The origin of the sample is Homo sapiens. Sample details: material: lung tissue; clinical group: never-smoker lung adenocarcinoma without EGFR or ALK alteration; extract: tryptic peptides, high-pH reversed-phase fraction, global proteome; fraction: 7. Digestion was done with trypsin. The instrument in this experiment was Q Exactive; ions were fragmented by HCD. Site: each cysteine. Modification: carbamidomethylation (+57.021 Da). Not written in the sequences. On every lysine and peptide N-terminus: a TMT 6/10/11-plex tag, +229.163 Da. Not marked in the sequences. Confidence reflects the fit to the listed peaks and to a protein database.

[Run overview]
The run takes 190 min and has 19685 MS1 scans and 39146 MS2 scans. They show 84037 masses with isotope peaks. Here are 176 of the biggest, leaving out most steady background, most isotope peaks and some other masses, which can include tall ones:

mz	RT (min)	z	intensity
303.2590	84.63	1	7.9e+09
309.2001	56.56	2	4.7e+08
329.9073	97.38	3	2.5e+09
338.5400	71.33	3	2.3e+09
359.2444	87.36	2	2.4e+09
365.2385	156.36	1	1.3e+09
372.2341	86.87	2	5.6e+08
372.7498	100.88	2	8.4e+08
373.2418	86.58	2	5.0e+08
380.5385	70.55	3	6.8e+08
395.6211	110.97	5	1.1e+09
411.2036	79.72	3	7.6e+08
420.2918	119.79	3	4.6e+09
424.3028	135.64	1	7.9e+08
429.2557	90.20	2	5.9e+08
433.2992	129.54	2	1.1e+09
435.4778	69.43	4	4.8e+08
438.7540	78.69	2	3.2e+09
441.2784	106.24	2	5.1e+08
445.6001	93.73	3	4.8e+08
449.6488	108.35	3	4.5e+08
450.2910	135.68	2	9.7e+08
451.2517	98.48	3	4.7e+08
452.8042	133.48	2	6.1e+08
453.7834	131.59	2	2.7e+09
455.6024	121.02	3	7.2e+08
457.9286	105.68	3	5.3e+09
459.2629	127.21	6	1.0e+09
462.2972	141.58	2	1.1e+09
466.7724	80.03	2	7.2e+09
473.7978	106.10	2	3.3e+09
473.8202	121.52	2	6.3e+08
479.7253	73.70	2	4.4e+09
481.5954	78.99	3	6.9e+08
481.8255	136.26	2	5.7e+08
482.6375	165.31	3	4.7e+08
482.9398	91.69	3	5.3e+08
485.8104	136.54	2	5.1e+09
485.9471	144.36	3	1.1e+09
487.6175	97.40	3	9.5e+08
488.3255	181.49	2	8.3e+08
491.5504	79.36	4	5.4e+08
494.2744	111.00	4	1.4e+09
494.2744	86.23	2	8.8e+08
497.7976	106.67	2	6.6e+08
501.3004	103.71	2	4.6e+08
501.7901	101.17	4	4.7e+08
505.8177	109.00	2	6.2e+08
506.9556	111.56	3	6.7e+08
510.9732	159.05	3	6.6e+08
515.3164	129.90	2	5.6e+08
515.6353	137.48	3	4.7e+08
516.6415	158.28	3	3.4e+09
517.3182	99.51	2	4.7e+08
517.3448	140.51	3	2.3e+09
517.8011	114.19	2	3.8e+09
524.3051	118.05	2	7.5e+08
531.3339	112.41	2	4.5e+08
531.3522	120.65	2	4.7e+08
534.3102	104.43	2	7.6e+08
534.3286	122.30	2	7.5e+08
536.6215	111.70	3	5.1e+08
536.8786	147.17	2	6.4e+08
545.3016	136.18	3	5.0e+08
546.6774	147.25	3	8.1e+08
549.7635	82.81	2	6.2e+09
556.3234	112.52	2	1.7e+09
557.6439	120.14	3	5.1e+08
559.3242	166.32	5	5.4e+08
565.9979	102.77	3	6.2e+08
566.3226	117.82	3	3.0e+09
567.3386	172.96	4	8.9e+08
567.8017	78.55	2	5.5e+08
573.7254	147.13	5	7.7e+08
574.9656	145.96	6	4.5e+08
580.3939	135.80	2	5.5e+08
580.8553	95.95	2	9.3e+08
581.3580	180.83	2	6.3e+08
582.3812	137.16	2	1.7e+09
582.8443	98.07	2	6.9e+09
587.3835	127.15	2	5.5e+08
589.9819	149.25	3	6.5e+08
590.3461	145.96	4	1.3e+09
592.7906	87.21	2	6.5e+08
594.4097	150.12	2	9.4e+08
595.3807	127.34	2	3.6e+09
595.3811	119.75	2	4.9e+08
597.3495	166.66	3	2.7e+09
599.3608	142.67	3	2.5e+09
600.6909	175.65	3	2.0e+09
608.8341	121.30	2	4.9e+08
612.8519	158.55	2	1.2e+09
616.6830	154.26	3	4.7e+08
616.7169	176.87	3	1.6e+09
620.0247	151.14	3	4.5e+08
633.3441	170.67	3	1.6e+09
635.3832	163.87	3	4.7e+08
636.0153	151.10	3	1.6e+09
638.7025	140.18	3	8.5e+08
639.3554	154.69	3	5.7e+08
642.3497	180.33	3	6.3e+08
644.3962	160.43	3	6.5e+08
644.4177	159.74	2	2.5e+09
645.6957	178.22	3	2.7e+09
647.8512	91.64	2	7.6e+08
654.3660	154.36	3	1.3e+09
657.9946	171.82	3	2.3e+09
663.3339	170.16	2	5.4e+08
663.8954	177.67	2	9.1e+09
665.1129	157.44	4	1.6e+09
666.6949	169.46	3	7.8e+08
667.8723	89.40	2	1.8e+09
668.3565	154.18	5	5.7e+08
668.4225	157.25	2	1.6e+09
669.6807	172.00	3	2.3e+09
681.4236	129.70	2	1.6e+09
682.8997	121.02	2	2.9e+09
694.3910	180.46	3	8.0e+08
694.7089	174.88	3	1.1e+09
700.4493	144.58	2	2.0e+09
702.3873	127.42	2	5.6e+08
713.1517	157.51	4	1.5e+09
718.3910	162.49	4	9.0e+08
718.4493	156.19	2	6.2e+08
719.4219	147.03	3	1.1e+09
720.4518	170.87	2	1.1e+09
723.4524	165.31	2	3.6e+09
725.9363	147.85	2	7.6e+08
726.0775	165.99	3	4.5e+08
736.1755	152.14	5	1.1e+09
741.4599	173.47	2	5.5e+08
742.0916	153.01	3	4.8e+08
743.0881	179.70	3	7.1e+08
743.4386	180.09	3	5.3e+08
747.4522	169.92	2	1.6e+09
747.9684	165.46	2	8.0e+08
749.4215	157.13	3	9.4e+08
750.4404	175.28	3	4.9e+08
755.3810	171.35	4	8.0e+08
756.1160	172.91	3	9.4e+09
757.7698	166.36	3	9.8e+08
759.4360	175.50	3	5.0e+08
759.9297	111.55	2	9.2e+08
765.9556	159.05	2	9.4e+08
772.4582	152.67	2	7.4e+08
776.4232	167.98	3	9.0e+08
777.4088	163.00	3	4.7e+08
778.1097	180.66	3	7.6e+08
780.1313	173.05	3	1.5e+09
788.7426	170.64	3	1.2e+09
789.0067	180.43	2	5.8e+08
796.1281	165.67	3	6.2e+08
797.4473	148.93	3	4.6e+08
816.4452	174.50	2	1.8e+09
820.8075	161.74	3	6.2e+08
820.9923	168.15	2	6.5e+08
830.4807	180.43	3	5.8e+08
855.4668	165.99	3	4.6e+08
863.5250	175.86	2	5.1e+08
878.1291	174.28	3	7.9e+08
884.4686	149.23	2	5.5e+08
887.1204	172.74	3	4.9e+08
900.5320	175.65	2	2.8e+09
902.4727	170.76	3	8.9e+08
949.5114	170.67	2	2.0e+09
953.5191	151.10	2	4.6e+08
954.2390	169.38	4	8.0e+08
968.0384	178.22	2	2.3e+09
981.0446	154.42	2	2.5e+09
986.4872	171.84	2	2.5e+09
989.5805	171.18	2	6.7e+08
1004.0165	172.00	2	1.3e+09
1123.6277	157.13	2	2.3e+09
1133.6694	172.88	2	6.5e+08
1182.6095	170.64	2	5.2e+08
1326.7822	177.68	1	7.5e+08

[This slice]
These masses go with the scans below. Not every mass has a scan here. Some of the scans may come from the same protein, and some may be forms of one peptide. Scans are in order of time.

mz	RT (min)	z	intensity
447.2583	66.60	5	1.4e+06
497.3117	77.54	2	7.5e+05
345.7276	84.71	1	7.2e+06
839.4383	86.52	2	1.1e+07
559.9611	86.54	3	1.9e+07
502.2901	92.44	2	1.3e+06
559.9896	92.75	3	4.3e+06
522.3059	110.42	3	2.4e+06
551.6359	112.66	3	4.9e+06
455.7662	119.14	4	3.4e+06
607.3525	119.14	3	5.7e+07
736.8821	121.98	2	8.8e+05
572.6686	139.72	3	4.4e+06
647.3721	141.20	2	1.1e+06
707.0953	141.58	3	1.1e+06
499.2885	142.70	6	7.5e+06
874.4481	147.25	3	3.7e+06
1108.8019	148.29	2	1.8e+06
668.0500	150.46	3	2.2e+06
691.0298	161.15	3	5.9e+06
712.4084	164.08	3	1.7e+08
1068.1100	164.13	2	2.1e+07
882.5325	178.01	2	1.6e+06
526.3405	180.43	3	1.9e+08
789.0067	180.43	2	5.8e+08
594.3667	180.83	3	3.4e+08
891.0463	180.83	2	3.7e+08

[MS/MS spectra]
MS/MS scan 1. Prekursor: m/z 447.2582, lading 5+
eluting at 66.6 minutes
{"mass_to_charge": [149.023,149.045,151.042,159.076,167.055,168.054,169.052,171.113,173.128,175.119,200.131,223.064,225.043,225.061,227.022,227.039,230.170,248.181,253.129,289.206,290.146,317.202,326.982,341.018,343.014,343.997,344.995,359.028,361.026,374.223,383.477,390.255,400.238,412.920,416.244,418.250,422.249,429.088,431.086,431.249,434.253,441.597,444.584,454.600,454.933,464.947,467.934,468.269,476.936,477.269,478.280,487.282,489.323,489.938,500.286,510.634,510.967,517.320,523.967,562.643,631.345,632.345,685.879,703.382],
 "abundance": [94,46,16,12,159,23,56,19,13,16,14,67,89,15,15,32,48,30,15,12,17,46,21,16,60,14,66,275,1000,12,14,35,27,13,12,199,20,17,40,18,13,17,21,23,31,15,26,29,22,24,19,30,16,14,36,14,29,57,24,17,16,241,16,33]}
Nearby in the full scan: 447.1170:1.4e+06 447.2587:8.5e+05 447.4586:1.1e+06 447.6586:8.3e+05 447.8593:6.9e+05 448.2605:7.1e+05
ID: none found

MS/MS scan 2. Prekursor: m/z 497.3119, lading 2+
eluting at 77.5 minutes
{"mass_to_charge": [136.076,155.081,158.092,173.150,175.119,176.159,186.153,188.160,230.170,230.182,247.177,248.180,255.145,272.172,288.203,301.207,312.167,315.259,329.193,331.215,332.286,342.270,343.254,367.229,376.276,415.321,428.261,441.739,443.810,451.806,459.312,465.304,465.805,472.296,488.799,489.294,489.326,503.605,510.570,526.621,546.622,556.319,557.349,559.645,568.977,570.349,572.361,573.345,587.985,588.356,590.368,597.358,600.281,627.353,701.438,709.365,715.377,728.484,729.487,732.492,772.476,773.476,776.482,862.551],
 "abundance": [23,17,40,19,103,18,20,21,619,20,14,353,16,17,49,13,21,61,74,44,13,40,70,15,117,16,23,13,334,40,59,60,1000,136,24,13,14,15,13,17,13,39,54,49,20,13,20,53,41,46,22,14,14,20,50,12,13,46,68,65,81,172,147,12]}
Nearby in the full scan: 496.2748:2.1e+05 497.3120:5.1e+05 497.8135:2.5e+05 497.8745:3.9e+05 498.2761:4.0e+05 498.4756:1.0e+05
ID: no reliable match

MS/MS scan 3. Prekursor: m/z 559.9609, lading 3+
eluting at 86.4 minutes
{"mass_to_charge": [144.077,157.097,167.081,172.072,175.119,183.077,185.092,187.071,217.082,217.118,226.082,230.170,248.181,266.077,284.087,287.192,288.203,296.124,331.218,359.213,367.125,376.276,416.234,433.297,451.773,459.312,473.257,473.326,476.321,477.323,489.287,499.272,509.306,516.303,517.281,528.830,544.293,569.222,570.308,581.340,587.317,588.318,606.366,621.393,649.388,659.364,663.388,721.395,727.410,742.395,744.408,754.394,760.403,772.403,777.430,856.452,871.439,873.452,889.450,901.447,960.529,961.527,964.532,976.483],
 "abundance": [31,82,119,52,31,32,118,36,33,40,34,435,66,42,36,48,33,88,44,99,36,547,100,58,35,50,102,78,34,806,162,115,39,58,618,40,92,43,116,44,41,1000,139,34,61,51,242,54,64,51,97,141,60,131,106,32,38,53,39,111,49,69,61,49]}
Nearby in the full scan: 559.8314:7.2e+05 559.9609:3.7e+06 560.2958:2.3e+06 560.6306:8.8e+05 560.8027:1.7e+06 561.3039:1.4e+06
ID: EGTAPSENGETK
Confidence: 99%
Protein: High mobility group nucleosome-binding domain-containing protein 3 (HMGN3, Q15651)
Assignments:
ion	m/z
y1 +K	376.276
y2 +T	477.323
y3 +E	606.366
y4 +G	663.388
y5 +N	777.430
b1 +E	359.213
b2 +G	416.234
b3 +T	517.281
b4 +A	588.318
b6 +PS	772.403
b7 +E	901.447
y2-18	459.312
y5-17	760.403
y6-17	889.450
y7-17	976.483
b3-18	499.272
b4-18	570.308
b6-18	754.394
a1	331.218
a3	489.287
a6	744.408
a7	873.452
int NG-28	144.077
int PS-28	157.097
int PS-18	167.081
int NG	172.072
int PS	185.092
int GE	187.071
int SE	217.082
tag ion	230.170

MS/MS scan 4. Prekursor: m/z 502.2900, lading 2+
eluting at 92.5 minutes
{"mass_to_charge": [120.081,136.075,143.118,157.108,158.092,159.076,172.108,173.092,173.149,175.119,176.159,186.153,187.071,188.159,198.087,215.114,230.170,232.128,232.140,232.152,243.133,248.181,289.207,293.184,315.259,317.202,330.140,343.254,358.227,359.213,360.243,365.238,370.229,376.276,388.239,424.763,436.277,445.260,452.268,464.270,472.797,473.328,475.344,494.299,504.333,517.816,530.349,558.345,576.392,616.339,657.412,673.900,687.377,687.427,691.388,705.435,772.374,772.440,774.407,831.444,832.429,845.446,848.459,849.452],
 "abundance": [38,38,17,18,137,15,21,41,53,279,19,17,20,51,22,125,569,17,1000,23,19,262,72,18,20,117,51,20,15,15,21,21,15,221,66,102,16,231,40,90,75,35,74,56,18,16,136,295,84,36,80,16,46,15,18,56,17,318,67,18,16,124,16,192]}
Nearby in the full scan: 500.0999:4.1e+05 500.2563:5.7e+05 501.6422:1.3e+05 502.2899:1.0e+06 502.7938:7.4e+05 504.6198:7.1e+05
ID: SAGLVDGR
Confidence: 99%
Protein: Serine/threonine-protein kinase OSR1 (OXSR1, O95747)
Assignments:
ion	m/z
y1 +R	175.119
y2 +G	232.140
y6	616.339
y7 +A	687.377
b1 +S	317.202
b2 +A	388.239
b3 +G	445.260
b4 +L	558.345
b5 +V	657.412
b6 +D	772.440
y1-18	157.108
y1-17	158.092
y2-17	215.114
y3-17	330.140
b2-18	370.229
a1	289.207
a2	360.243
a4	530.349
tag ion	230.170

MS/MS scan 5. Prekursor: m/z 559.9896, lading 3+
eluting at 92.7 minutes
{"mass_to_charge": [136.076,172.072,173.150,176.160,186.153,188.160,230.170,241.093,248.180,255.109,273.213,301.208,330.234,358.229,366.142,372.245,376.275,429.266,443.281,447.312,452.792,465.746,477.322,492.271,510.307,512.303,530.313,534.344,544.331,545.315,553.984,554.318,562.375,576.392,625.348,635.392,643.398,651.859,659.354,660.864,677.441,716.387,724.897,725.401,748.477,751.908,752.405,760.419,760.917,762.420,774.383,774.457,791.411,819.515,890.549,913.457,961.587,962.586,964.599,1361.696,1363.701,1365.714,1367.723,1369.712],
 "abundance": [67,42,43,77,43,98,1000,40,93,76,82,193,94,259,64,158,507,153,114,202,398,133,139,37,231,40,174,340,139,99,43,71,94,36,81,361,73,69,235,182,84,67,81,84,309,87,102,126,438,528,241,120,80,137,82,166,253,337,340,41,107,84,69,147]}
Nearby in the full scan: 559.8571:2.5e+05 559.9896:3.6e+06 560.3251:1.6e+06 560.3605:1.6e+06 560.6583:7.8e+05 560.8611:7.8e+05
ID: QATEDRLTSAK
Confidence: 99%
Protein: Histone acetyltransferase p300 (EP300, Q09472) (or a close relative)
Assignments:
ion	m/z
y1 +K	376.275
y2 +A	447.312
y3 +S	534.344
y4 +T	635.392
y5 +L	748.477
y6^2+ +R	452.792
y7^2+ +D	510.307
y9^2+ +TE	625.348
y10^2+ +A	660.864
b1 +Q	358.229
b2 +A	429.266
b3 +T	530.313
b4 +E	659.354
b5 +D	774.383
b6^2+ +R	465.746
b3-18	512.303
b6-17	913.457
a1	330.234
precursor-18^3+	553.984
precursor-17^3+	554.318
tag ion	230.170

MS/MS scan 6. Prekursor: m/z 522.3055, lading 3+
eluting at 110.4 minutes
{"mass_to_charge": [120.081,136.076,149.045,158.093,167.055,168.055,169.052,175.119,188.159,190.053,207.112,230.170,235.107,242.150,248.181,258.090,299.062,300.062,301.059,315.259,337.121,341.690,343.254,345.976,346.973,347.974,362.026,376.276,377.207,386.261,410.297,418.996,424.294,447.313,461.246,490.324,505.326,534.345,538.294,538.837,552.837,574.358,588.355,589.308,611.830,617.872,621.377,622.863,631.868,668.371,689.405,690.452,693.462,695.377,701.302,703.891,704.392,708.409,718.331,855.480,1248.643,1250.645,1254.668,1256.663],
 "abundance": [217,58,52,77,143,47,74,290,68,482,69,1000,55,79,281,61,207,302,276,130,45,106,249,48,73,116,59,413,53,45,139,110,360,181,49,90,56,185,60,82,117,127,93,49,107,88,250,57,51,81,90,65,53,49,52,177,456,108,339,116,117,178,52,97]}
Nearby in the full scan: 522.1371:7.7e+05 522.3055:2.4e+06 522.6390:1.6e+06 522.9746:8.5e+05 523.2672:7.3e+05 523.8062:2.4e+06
ID: LFKPCASQR
Confidence: 99%
Protein: Glucoside xylosyltransferase 1 (GXYLT1, Q4G148)
Assignments:
ion	m/z
y1 +R	175.119
y4 +ASQ	461.246
y6 +PC	718.331
y7^2+ +K	538.294
y8^2+ +F	611.830
b1 +L	343.254
b2 +F	490.324
b3^2+ +K	424.294
b5^2+ +PC	552.837
b6^2+ +A	588.355
b7^2+ +S	631.868
y1-17	158.093
y6-17	701.302
b7-18^2+	622.863
a1	315.259
immonium F	120.081
tag ion	230.170

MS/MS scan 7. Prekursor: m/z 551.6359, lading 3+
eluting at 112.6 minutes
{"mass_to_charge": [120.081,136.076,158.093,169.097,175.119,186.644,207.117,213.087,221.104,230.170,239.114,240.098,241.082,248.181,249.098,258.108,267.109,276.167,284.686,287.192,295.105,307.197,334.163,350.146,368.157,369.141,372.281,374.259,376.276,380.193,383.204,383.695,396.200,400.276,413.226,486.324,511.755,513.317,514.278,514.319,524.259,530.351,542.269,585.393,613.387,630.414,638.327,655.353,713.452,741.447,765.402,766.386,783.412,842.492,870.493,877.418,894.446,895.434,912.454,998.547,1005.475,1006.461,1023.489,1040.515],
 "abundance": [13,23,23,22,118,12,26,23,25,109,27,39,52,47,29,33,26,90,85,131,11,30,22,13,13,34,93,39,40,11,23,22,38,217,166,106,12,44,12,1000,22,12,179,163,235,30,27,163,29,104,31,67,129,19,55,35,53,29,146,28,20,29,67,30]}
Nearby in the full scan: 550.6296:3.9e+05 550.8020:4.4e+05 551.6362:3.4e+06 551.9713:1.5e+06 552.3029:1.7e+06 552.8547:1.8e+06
ID: GLNVQEQLEHTR
Confidence: 99%
Protein: Chromodomain-helicase-DNA-binding protein 2 (CHD2, O14647)
Assignments:
ion	m/z
y1 +R	175.119
y2 +T	276.167
y3 +H	413.226
y3^2+	207.117
y4 +E	542.269
y5 +L	655.353
y6 +Q	783.412
y7 +E	912.454
y8 +Q	1040.515
b1 +G	287.192
b2 +L	400.276
b3 +N	514.319
b4 +V	613.387
b5 +Q	741.447
b6 +E	870.493
b7 +Q	998.547
y1-17	158.093
y3-17	396.200
y4-18	524.259
y5-17	638.327
y6-18	765.402
y6-17	766.386
y6-18^2+	383.204
y6-17^2+	383.695
y7-18	894.446
y7-17	895.434
y8-17	1023.489
y8-18^2+	511.755
a2	372.281
a3	486.324
a4	585.393
a5	713.452
a6	842.492
int HT-18	221.104
int HT	239.114
int QE-18	240.098
int EH-18	249.098
int QE	258.108
int EH	267.109
int EHT-18	350.146
int EHT	368.157
int LEH	380.193
tag ion	230.170

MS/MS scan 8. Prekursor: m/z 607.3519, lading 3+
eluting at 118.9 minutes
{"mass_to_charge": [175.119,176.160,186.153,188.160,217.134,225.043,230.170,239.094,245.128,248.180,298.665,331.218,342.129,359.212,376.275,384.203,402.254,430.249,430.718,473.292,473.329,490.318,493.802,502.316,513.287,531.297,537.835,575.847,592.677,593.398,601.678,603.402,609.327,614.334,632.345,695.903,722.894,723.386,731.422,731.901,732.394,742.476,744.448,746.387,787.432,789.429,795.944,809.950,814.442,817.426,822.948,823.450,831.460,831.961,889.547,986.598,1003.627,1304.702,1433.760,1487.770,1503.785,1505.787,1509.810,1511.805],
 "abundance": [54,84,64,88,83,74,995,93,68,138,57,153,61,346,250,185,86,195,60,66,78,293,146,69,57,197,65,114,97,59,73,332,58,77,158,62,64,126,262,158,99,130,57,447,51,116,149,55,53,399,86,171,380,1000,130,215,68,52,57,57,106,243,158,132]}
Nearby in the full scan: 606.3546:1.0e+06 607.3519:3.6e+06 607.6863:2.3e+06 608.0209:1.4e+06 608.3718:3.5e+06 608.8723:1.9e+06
ID: EATTNAPFRLNK
Confidence: 99%
Protein: Leukocyte elastase inhibitor (SERPINB1, P30740)
Assignments:
ion	m/z
y1 +K	376.275
y2 +N	490.318
y3 +L	603.402
y6 +PFR	1003.627
y6^2+	502.316
y7^2+ +A	537.835
y10^2+ +TTN	695.903
y11^2+ +A	731.422
b1 +E	359.212
b2 +A	430.249
b3 +T	531.297
b4 +T	632.345
b5 +N	746.387
b6 +A	817.426
b9^2+ +PFR	609.327
b11^2+ +LN	722.894
y2-17	473.292
y4-17	742.476
y5-17	889.547
y6-17	986.598
y6-17^2+	493.802
b3-18	513.287
b4-18	614.334
a1	331.218
a2	402.254
a6	789.429
precursor-17^3+	601.678
int PF-28	217.134
int PF	245.128
tag ion	230.170

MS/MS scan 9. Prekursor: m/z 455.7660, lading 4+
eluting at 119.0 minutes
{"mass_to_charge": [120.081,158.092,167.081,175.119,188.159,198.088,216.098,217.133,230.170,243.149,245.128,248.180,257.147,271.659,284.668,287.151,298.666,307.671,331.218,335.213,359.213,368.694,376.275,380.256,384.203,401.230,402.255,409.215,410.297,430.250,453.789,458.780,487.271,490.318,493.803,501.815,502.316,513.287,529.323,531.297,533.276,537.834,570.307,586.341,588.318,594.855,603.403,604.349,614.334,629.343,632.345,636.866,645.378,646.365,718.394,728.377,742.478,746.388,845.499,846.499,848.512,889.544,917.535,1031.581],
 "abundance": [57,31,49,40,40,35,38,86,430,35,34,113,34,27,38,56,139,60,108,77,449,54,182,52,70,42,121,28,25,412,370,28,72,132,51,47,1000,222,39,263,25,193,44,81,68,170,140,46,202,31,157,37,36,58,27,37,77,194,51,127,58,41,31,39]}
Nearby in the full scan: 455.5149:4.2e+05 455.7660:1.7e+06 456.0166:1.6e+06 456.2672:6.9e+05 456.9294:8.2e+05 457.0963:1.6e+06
Same neutral mass as scan 8, in a different charge state and at about the same time. The peaks in common include that scan's b3, b4, b5, y1, y2, y3, y6^2+ and y7^2+.
ID: EATTNAPFRLNK
Confidence: 99%
Protein: Leukocyte elastase inhibitor (SERPINB1, P30740)
Assignments:
ion	m/z
y1 +K	376.275
y2 +N	490.318
y3 +L	603.403
y4^2+ +R	380.256
y5^2+ +F	453.789
y6^2+ +P	502.316
y6^3+	335.213
y7^2+ +A	537.834
y8^2+ +N	594.855
y9^2+ +T	645.378
b1 +E	359.213
b2 +A	430.250
b3 +T	531.297
b4 +T	632.345
b5 +N	746.388
y4-17	742.478
y5-17	889.544
y6-17^2+	493.803
y7-17^2+	529.323
y8-17^2+	586.341
y9-17^2+	636.866
b3-18	513.287
b4-18	614.334
b5-18	728.377
a1	331.218
a2	402.255
a4	604.349
a5	718.394
int TN-18	198.088
int TN	216.098
int PF-28	217.133
int PF	245.128
int PFR	401.230
immonium F	120.081
tag ion	230.170

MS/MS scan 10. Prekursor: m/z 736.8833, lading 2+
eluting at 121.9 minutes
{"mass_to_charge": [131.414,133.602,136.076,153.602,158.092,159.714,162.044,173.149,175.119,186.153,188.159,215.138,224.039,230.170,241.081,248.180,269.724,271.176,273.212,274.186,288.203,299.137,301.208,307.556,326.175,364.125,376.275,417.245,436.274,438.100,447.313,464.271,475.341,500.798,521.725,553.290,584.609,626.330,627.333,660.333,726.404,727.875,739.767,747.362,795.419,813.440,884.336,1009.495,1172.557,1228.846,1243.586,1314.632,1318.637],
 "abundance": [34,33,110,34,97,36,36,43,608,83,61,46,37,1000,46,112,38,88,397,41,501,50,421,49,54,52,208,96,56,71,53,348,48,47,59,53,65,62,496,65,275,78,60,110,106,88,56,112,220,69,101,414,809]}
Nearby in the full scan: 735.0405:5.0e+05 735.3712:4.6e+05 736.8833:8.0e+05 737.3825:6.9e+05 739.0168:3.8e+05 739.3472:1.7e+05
ID: AYYVSNEELR
Confidence: 99%
Protein: Elongation factor 1-gamma (EEF1G, P26641)
Assignments:
ion	m/z
y1 +R	175.119
y2 +L	288.203
y3 +E	417.245
y5 +NE	660.333
y6 +S	747.362
y8 +YV	1009.495
y9 +Y	1172.557
b1 +A	301.208
b2 +Y	464.271
b3 +Y	627.333
b4 +V	726.404
b5 +S	813.440
y1-17	158.092
y2-17	271.176
b5-18	795.419
a1	273.212
a2	436.274
precursor-18^2+	727.875
immonium Y	136.076
tag ion	230.170

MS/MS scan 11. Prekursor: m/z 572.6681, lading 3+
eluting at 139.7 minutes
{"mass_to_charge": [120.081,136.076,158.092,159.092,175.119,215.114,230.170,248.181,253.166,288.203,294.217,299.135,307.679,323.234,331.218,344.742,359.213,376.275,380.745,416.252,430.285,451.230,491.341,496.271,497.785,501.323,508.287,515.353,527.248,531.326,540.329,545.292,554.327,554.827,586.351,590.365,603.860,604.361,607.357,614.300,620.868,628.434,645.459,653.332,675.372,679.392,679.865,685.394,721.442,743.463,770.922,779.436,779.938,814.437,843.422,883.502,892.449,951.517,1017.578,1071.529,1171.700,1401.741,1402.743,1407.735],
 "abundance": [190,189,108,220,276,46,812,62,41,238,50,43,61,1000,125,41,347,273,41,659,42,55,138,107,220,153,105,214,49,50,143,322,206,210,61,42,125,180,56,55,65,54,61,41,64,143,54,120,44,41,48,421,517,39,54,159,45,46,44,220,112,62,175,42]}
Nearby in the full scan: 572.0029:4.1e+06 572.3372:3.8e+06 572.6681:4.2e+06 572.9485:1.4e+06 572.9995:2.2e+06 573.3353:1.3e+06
ID: EWPSNLDLRK
Confidence: 95%
Protein: Carbamoyl-phosphate synthase [ammonia], mitochondrial (CPS1, P31327)
Assignments:
ion	m/z
y1 +K	376.275
y3 +LR	645.459
y3^2+	323.234
y4^2+ +D	380.745
y8	1171.700
y8^2+	586.351
y9^2+ +W	679.392
b1 +E	359.213
b2 +W	545.292
b5 +PSN	843.422
b7 +LD	1071.529
y2-17	515.353
y3-17	628.434
y4-17	743.463
a1	331.218
int PSN	299.135
int PSNLD	527.248
immonium W	159.092
tag ion	230.170

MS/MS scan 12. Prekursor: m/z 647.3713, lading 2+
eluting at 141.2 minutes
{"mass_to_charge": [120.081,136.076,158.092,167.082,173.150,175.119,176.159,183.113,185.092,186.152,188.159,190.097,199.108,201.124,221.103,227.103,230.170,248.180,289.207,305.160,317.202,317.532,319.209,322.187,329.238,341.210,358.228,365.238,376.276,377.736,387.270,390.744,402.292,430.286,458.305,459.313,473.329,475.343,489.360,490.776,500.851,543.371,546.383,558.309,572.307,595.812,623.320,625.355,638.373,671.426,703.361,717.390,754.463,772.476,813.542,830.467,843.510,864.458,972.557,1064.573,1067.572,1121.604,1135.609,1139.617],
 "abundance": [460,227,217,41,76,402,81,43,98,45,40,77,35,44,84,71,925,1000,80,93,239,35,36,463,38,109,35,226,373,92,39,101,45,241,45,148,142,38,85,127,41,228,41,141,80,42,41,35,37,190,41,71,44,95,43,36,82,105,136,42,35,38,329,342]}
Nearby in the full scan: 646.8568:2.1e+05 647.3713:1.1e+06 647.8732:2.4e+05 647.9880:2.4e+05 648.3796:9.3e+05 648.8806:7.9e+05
ID: SILQTAEFR
Confidence: 99%
Protein: Importin subunit alpha-5 (KPNA1, P52294)
Assignments:
ion	m/z
y1 +R	175.119
y2 +F	322.187
y5 +TAE	623.320
y7 +LQ	864.458
b1 +S	317.202
b2 +I	430.286
b3 +L	543.371
b4 +Q	671.426
b5 +T	772.476
b6 +A	843.510
b7 +E	972.557
y1-17	158.092
y2-17	305.160
b5-18	754.463
a1	289.207
a2	402.292
immonium F	120.081
tag ion	230.170

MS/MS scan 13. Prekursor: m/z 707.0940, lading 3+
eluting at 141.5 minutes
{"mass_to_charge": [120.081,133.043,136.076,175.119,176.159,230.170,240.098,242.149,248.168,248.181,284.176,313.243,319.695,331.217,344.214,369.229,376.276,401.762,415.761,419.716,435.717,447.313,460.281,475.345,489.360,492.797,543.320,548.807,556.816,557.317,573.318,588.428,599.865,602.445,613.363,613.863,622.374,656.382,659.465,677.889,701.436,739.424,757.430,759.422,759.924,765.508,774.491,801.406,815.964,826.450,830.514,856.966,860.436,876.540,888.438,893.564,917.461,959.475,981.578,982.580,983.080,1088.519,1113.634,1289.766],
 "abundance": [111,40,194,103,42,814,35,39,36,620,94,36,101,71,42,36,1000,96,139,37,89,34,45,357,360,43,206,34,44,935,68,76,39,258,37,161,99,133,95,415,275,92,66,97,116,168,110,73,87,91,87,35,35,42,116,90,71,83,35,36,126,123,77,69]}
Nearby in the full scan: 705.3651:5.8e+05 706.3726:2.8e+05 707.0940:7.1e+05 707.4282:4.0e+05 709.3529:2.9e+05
ID: NKEPGEIQYLIK
Confidence: 99%
Protein: Chromodomain-helicase-DNA-binding protein 1 (CHD1, O14646)
Assignments:
ion	m/z
y1 +K	376.276
y2 +I	489.360
y3 +L	602.445
y4 +Y	765.508
y5 +Q	893.564
y9	1289.766
b1 +N	344.214
b3 +KE	830.514
b3^2+	415.761
b5^2+ +PG	492.797
b6 +E	1113.634
b6^2+	557.317
b7^2+ +I	613.863
b8^2+ +Q	677.889
b9^2+ +Y	759.422
b10^2+ +L	815.964
y5-17	876.540
b6-17^2+	548.807
int IQ	242.149
immonium Y	136.076
tag ion	230.170
b9^2+ M+1	759.924

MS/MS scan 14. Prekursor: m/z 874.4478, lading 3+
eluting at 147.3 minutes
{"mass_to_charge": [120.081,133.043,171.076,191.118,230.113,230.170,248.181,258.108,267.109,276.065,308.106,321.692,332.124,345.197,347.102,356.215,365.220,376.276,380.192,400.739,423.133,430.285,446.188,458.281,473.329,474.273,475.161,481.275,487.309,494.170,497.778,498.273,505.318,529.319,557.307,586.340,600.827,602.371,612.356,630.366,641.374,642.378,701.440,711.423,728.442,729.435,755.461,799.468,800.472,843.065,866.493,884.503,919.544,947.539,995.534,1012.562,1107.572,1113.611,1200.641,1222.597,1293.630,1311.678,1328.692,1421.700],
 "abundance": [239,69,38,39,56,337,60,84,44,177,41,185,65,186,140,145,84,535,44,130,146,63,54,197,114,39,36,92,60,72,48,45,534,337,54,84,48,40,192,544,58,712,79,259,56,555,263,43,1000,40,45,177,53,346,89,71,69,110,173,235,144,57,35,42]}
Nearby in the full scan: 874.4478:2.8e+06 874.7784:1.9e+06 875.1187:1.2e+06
ID: DLATVAFCDAQSTQEIHEK
Confidence: 99%
Protein: C-terminal-binding protein 2 (CTBP2, P56545)
Assignments:
ion	m/z
y1 +K	376.276
y2 +E	505.318
y3 +H	642.378
y3^2+	321.692
y4 +I	755.461
y5 +E	884.503
y6 +Q	1012.562
y7 +T	1113.611
y7^2+	557.307
y8 +S	1200.641
y8^2+	600.827
y9 +Q	1328.692
b1 +D	345.197
b2 +L	458.281
b3 +A	529.319
b4 +T	630.366
b5 +V	729.435
b6 +A	800.472
b7 +F	947.539
b8 +C	1107.572
b9 +D	1222.597
b10 +A	1293.630
b11 +Q	1421.700
y2-18	487.309
y5-18	866.493
y6-17	995.534
y6-18^2+	497.778
y6-17^2+	498.273
y9-17	1311.678
b4-18	612.356
b5-18	711.423
a2	430.285
a4	602.371
a5	701.440
a7	919.544
int TQ	230.113
int QE	258.108
int HE	267.109
int CD	276.065
int FC	308.106
int CDA	347.102
int EIH	380.192
int FCD	423.133
int STQE	446.188
int CDAQ	475.161
int AFCD	494.170
immonium F	120.081
immonium C(cam)	133.043
tag ion	230.170

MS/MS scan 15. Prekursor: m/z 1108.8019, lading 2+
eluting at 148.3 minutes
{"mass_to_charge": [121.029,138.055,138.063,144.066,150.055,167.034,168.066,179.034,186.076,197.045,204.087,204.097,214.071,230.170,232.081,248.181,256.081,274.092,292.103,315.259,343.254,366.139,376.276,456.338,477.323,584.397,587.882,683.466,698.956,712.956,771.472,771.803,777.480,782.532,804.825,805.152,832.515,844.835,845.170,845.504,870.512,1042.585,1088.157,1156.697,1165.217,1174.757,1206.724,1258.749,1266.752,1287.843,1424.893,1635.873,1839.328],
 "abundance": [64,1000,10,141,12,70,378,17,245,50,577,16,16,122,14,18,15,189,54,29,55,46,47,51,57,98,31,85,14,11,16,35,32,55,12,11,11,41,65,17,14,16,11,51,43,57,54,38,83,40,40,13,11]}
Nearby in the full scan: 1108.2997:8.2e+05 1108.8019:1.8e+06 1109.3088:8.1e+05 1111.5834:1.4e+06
ID: no peptide assigned

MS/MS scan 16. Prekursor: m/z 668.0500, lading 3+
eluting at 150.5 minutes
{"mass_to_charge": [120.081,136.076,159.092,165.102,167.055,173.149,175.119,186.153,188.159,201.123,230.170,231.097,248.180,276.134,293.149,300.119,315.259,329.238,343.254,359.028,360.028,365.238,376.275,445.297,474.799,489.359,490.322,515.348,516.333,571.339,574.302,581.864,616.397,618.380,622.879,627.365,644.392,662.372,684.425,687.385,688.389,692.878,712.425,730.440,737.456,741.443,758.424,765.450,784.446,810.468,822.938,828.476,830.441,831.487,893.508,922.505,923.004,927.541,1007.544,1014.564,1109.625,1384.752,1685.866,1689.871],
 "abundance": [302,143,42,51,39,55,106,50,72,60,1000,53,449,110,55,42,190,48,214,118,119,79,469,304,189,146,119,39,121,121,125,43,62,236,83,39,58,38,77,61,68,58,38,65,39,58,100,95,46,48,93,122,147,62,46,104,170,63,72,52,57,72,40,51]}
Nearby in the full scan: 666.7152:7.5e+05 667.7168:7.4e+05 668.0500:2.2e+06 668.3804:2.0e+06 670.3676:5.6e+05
ID: IFQFQNFTNTRK
Confidence: 99%
Protein: Pre-rRNA-processing protein TSR1 homolog (TSR1, Q2NL82)
Assignments:
ion	m/z
y1 +K	376.275
y7	1109.625
y9 +FQ	1384.752
y9^2+	692.878
y11^2+ +FQ	830.441
b1 +I	343.254
b2 +F	490.322
b3 +Q	618.380
b4 +F	765.450
b5 +Q	893.508
b6 +N	1007.544
y2-17	515.348
y3-17	616.397
y4-17	730.440
y5-17	831.487
a1	315.259
a4	737.456
precursor-17^3+	662.372
immonium F	120.081
tag ion	230.170

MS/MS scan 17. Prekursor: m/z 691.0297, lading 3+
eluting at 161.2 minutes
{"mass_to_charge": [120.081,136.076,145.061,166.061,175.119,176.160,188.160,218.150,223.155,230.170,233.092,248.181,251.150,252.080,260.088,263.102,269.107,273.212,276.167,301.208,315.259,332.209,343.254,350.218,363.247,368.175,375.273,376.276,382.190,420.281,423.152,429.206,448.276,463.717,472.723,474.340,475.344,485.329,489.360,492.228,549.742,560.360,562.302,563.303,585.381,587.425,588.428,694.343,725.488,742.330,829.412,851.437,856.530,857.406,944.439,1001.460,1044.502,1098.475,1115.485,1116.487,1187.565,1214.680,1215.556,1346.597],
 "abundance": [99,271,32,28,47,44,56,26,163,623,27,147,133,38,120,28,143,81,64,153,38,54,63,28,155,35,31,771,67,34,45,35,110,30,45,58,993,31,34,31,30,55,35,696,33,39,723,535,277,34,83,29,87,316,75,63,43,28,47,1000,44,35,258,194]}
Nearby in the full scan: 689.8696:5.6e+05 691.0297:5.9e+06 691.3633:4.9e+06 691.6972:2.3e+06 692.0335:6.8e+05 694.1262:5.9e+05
ID: AFDMYSGDVMHLVK
Confidence: 99%
Protein: Protein FAM3D (FAM3D, Q96BQ1)
Assignments:
ion	m/z
y1 +K	376.276
y2 +V	475.344
y3 +L	588.428
y4 +H	725.488
y4^2+	363.247
y5 +M	856.530
y9	1214.680
b1 +A	301.208
b2 +F	448.276
b3 +D	563.303
b4 +M	694.343
b5 +Y	857.406
b6 +S	944.439
b7 +G	1001.460
b8 +D	1116.487
b9 +V	1215.556
b10 +M	1346.597
b11^2+ +H	742.330
b8-18	1098.475
a1	273.212
a2	420.281
a5	829.412
a9	1187.565
int SG	145.061
int HL-28	223.155
int HL	251.150
int SGD	260.088
int FD	263.102
int MH	269.107
int HLV	350.218
int VMH	368.175
int MHL	382.190
int YSGD	423.152
immonium F	120.081
immonium Y	136.076
tag ion	230.170

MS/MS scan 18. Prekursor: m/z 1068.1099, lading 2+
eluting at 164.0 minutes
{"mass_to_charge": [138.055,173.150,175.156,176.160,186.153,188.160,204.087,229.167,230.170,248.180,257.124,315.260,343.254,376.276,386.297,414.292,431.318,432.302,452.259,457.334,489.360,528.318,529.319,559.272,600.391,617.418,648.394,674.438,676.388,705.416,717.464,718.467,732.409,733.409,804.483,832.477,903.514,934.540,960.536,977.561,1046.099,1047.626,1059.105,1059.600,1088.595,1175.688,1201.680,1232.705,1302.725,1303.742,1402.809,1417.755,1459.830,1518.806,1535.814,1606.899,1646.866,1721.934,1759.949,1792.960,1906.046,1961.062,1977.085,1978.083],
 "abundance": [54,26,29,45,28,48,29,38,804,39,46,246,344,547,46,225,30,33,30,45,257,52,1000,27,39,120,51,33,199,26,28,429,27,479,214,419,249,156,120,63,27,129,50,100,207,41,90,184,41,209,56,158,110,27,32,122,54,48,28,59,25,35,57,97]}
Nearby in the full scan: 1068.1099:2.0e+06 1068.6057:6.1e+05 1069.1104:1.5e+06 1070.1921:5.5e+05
ID: LADFGVAGQLTDTQIK
Confidence: 99%
Protein: Serine/threonine-protein kinase 25 (STK25, O00506) (or a close relative)
Assignments:
ion	m/z
y1 +K	376.276
y2 +I	489.360
y3 +Q	617.418
y4 +T	718.467
y6 +TD	934.540
y7 +L	1047.626
y8 +Q	1175.688
y9 +G	1232.705
y10 +A	1303.742
y11 +V	1402.809
y12 +G	1459.830
y13 +F	1606.899
y14 +D	1721.934
y15 +A	1792.960
b1 +L	343.254
b2 +A	414.292
b3 +D	529.319
b4 +F	676.388
b5 +G	733.409
b6 +V	832.477
b7 +A	903.514
b8 +G	960.536
b9 +Q	1088.595
b10 +L	1201.680
b11 +T	1302.725
b12 +D	1417.755
b13 +T	1518.806
b14 +Q	1646.866
b15 +I	1759.949
y3-17	600.391
a1	315.260
a2	386.297
a4	648.394
a5	705.416
a6	804.483
precursor-18^2+	1059.105
precursor-17^2+	1059.600
int AGQ	257.124
tag ion	230.170

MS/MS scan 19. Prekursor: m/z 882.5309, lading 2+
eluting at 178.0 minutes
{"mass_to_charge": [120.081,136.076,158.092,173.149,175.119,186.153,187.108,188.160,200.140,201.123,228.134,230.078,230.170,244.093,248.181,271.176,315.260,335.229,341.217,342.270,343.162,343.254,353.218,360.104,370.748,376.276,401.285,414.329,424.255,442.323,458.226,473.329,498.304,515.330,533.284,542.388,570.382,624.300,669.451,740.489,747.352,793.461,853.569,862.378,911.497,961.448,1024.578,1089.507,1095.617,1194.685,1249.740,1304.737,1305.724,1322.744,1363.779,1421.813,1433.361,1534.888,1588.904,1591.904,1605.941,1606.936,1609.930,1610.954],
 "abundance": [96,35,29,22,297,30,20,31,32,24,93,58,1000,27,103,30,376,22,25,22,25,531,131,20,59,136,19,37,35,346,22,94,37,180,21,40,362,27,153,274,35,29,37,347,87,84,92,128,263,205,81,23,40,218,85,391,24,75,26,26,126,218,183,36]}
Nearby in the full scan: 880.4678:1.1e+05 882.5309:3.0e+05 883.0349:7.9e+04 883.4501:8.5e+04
ID: IVQVALN(-17.03)GLENILR
Confidence: 70%
Protein: Importin subunit alpha-5 (KPNA1, P52294) (or a close relative), if the peptide is right
Assignments:
ion	m/z
y1 +R	175.119
y3 +IL	401.285
y4 +N	515.330
y8	911.497
y9 +L	1024.578
y10 +A	1095.617
y11 +V	1194.685
y12 +Q	1322.744
y13 +V	1421.813
b1 +I	343.254
b2 +V	442.323
b3 +Q	570.382
b4 +V	669.451
b5 +A	740.489
b6 +L	853.569
b10	1249.740
b11 +N	1363.779
y1-17	158.092
y2-17	271.176
y4-17	498.304
y12-18	1304.737
y12-17	1305.724
a1	315.260
a2	414.329
a3	542.388
int VQ-28	200.140
int VQ	228.134
int EN	244.093
int NIL	341.217
tag ion	230.170

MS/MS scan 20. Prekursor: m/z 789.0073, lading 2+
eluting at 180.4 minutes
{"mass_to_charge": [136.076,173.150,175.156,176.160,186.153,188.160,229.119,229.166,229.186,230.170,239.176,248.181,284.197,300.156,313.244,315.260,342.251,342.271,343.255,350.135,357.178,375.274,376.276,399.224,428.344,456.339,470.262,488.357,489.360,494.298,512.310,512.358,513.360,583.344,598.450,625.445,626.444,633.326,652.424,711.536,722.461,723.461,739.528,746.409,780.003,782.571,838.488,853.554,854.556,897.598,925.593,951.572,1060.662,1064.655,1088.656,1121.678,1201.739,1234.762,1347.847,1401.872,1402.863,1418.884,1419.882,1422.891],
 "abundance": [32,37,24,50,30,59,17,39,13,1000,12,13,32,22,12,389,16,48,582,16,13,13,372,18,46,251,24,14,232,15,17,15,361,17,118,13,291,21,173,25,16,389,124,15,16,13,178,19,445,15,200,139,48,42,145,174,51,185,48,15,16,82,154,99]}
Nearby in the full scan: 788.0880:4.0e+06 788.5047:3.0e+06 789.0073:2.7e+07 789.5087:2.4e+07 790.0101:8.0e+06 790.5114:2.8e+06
ID: ILGLLDAYLK
Confidence: 99%
Protein: Elongation factor 1-gamma (EEF1G, P26641)
Assignments:
ion	m/z
y1 +K	376.276
y2 +L	489.360
y3 +Y	652.424
y4 +A	723.461
y5 +D	838.488
y6 +L	951.572
y7 +L	1064.655
y8 +G	1121.678
y9 +L	1234.762
b1 +I	343.255
b2 +L	456.339
b3 +G	513.360
b4 +L	626.444
b5 +L	739.528
b6 +D	854.556
b7 +A	925.593
b8 +Y	1088.656
b9 +L	1201.739
a1	315.260
a2	428.344
a4	598.450
a5	711.536
a7	897.598
a8	1060.662
precursor-18^2+	780.003
int LD	229.119
int LGL	284.197
int LDA	300.156
int DAY	350.135
int GLLD	399.224
immonium Y	136.076
tag ion	230.170

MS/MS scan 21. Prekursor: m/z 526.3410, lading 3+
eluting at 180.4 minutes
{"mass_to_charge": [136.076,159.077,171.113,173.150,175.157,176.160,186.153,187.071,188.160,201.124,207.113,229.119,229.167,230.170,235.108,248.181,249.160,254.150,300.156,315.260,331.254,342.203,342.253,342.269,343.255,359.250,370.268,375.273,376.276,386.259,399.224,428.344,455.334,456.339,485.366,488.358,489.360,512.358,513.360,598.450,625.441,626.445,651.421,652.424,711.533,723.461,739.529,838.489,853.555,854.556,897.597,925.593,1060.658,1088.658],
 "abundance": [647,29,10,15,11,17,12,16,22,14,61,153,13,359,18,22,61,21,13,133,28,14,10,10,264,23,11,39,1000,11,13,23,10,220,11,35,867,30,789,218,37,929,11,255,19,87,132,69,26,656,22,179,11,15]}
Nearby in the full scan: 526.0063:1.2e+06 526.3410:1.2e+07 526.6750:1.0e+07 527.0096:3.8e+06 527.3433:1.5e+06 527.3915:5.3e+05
The same neutral mass as scan 20, in a different charge state and at about the same time. The peaks in common include that scan's b6, b7, b8, y1, y2, y3, y4 and y5.
ID: ILGLLDAYLK
Confidence: 99%
Protein: Elongation factor 1-gamma (EEF1G, P26641)
Assignments:
ion	m/z
y1 +K	376.276
y2 +L	489.360
y3 +Y	652.424
y4 +A	723.461
y5 +D	838.489
b1 +I	343.255
b2 +L	456.339
b3 +G	513.360
b4 +L	626.445
b5 +L	739.529
b6 +D	854.556
b7 +A	925.593
b8 +Y	1088.658
y1-17	359.250
a1	315.260
a2	428.344
a3	485.366
a4	598.450
a5	711.533
a7	897.597
a8	1060.658
int DA-28	159.077
int LG	171.113
int DA	187.071
int LD-28	201.124
int AY-28	207.113
int LD	229.119
int AY	235.108
int LDA	300.156
int LLD	342.203
int GLLD	399.224
immonium Y	136.076
tag ion	230.170

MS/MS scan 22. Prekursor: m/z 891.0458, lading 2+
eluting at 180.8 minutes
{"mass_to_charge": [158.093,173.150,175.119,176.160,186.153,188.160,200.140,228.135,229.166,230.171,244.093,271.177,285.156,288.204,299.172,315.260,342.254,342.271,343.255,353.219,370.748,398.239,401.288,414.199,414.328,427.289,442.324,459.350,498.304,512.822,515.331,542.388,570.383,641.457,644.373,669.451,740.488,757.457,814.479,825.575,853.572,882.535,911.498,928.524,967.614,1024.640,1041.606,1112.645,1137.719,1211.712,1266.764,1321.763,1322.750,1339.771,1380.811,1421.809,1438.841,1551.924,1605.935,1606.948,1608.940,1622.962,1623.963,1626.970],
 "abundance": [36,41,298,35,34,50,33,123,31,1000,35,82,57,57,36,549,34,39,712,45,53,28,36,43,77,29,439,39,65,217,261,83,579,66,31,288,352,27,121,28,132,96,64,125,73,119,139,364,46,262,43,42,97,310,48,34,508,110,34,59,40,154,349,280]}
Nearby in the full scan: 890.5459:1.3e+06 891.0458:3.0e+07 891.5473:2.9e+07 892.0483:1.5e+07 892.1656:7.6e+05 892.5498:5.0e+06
ID: IVQVALNGLENILR
Confidence: 99%
Protein: Importin subunit alpha-5 (KPNA1, P52294) (or a close relative)
Assignments:
ion	m/z
y1 +R	175.119
y2 +L	288.204
y3 +I	401.288
y4 +N	515.331
y5 +E	644.373
y6 +L	757.457
y7 +G	814.479
y8 +N	928.524
y9 +L	1041.606
y10 +A	1112.645
y11 +V	1211.712
y12 +Q	1339.771
y13 +V	1438.841
b1 +I	343.255
b2 +V	442.324
b3 +Q	570.383
b4 +V	669.451
b5 +A	740.488
b6 +L	853.572
b7 +N	967.614
b8 +G	1024.640
b9 +L	1137.719
b10 +E	1266.764
b11 +N	1380.811
y1-17	158.093
y2-17	271.177
y4-17	498.304
y8-17	911.498
y12-18	1321.763
y12-17	1322.750
y13-17	1421.809
a1	315.260
a2	414.328
a3	542.388
a4	641.457
a6	825.575
precursor-17^2+	882.535
int VQ-28	200.140
int VQ	228.135
int EN	244.093
int LNG	285.156
int QVA	299.172
int VQVA	398.239
int NGLE	414.199
tag ion	230.171

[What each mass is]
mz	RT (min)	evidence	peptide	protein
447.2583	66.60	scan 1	unlabelled	-
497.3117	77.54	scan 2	unlabelled	-
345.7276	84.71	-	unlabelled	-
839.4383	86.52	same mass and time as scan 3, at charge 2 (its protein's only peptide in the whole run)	EGTAPSENGETK	HMGN3 (rests on one peptide)
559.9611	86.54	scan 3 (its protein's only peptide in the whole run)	EGTAPSENGETK	HMGN3 (rests on one peptide)
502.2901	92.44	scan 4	SAGLVDGR	OXSR1
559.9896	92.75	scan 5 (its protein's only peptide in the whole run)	QATEDRLTSAK	EP300 (or a close relative) (rests on one peptide)
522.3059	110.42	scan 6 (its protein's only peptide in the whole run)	LFKPCASQR	GXYLT1 (rests on one peptide)
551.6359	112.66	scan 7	GLNVQEQLEHTR	CHD2
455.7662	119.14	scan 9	EATTNAPFRLNK	SERPINB1
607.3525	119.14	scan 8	EATTNAPFRLNK	SERPINB1
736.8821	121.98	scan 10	AYYVSNEELR	EEF1G
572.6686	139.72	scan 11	EWPSNLDLRK	CPS1
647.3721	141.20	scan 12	SILQTAEFR	KPNA1
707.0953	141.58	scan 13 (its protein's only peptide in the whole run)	NKEPGEIQYLIK	CHD1 (rests on one peptide)
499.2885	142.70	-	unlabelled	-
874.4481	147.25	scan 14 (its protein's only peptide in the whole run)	DLATVAFCDAQSTQEIHEK	CTBP2 (rests on one peptide)
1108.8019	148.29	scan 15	unlabelled	-
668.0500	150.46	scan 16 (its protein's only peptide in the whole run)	IFQFQNFTNTRK	TSR1 (rests on one peptide)
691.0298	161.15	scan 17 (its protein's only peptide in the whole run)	AFDMYSGDVMHLVK	FAM3D (rests on one peptide)
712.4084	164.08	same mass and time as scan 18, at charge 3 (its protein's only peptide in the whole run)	LADFGVAGQLTDTQIK	STK25 (or a close relative) (rests on one peptide)
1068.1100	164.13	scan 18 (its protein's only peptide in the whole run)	LADFGVAGQLTDTQIK	STK25 (or a close relative) (rests on one peptide)
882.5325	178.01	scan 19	IVQVALN(-17.03)GLENILR (uncertain)	KPNA1 (or a close relative), if the peptide is right
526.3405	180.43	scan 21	ILGLLDAYLK	EEF1G
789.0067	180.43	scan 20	ILGLLDAYLK	EEF1G
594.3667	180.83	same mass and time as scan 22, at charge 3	IVQVALNGLENILR	KPNA1 (or a close relative)
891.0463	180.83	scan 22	IVQVALNGLENILR	KPNA1 (or a close relative)

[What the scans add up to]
- Scans 10, 20 and 21: 2 peptides of Elongation factor 1-gamma (EEF1G, P26641). These scans cover residues 76-85 and 138-147 of its 437 residues.
- Scans 12 and 22: 2 peptides of Importin subunit alpha-5 (KPNA1, P52294). These scans cover residues 387-395 and 439-452 of its 538 residues. 1 of the peptides could also come from a close relative. Scan 19 may belong here too.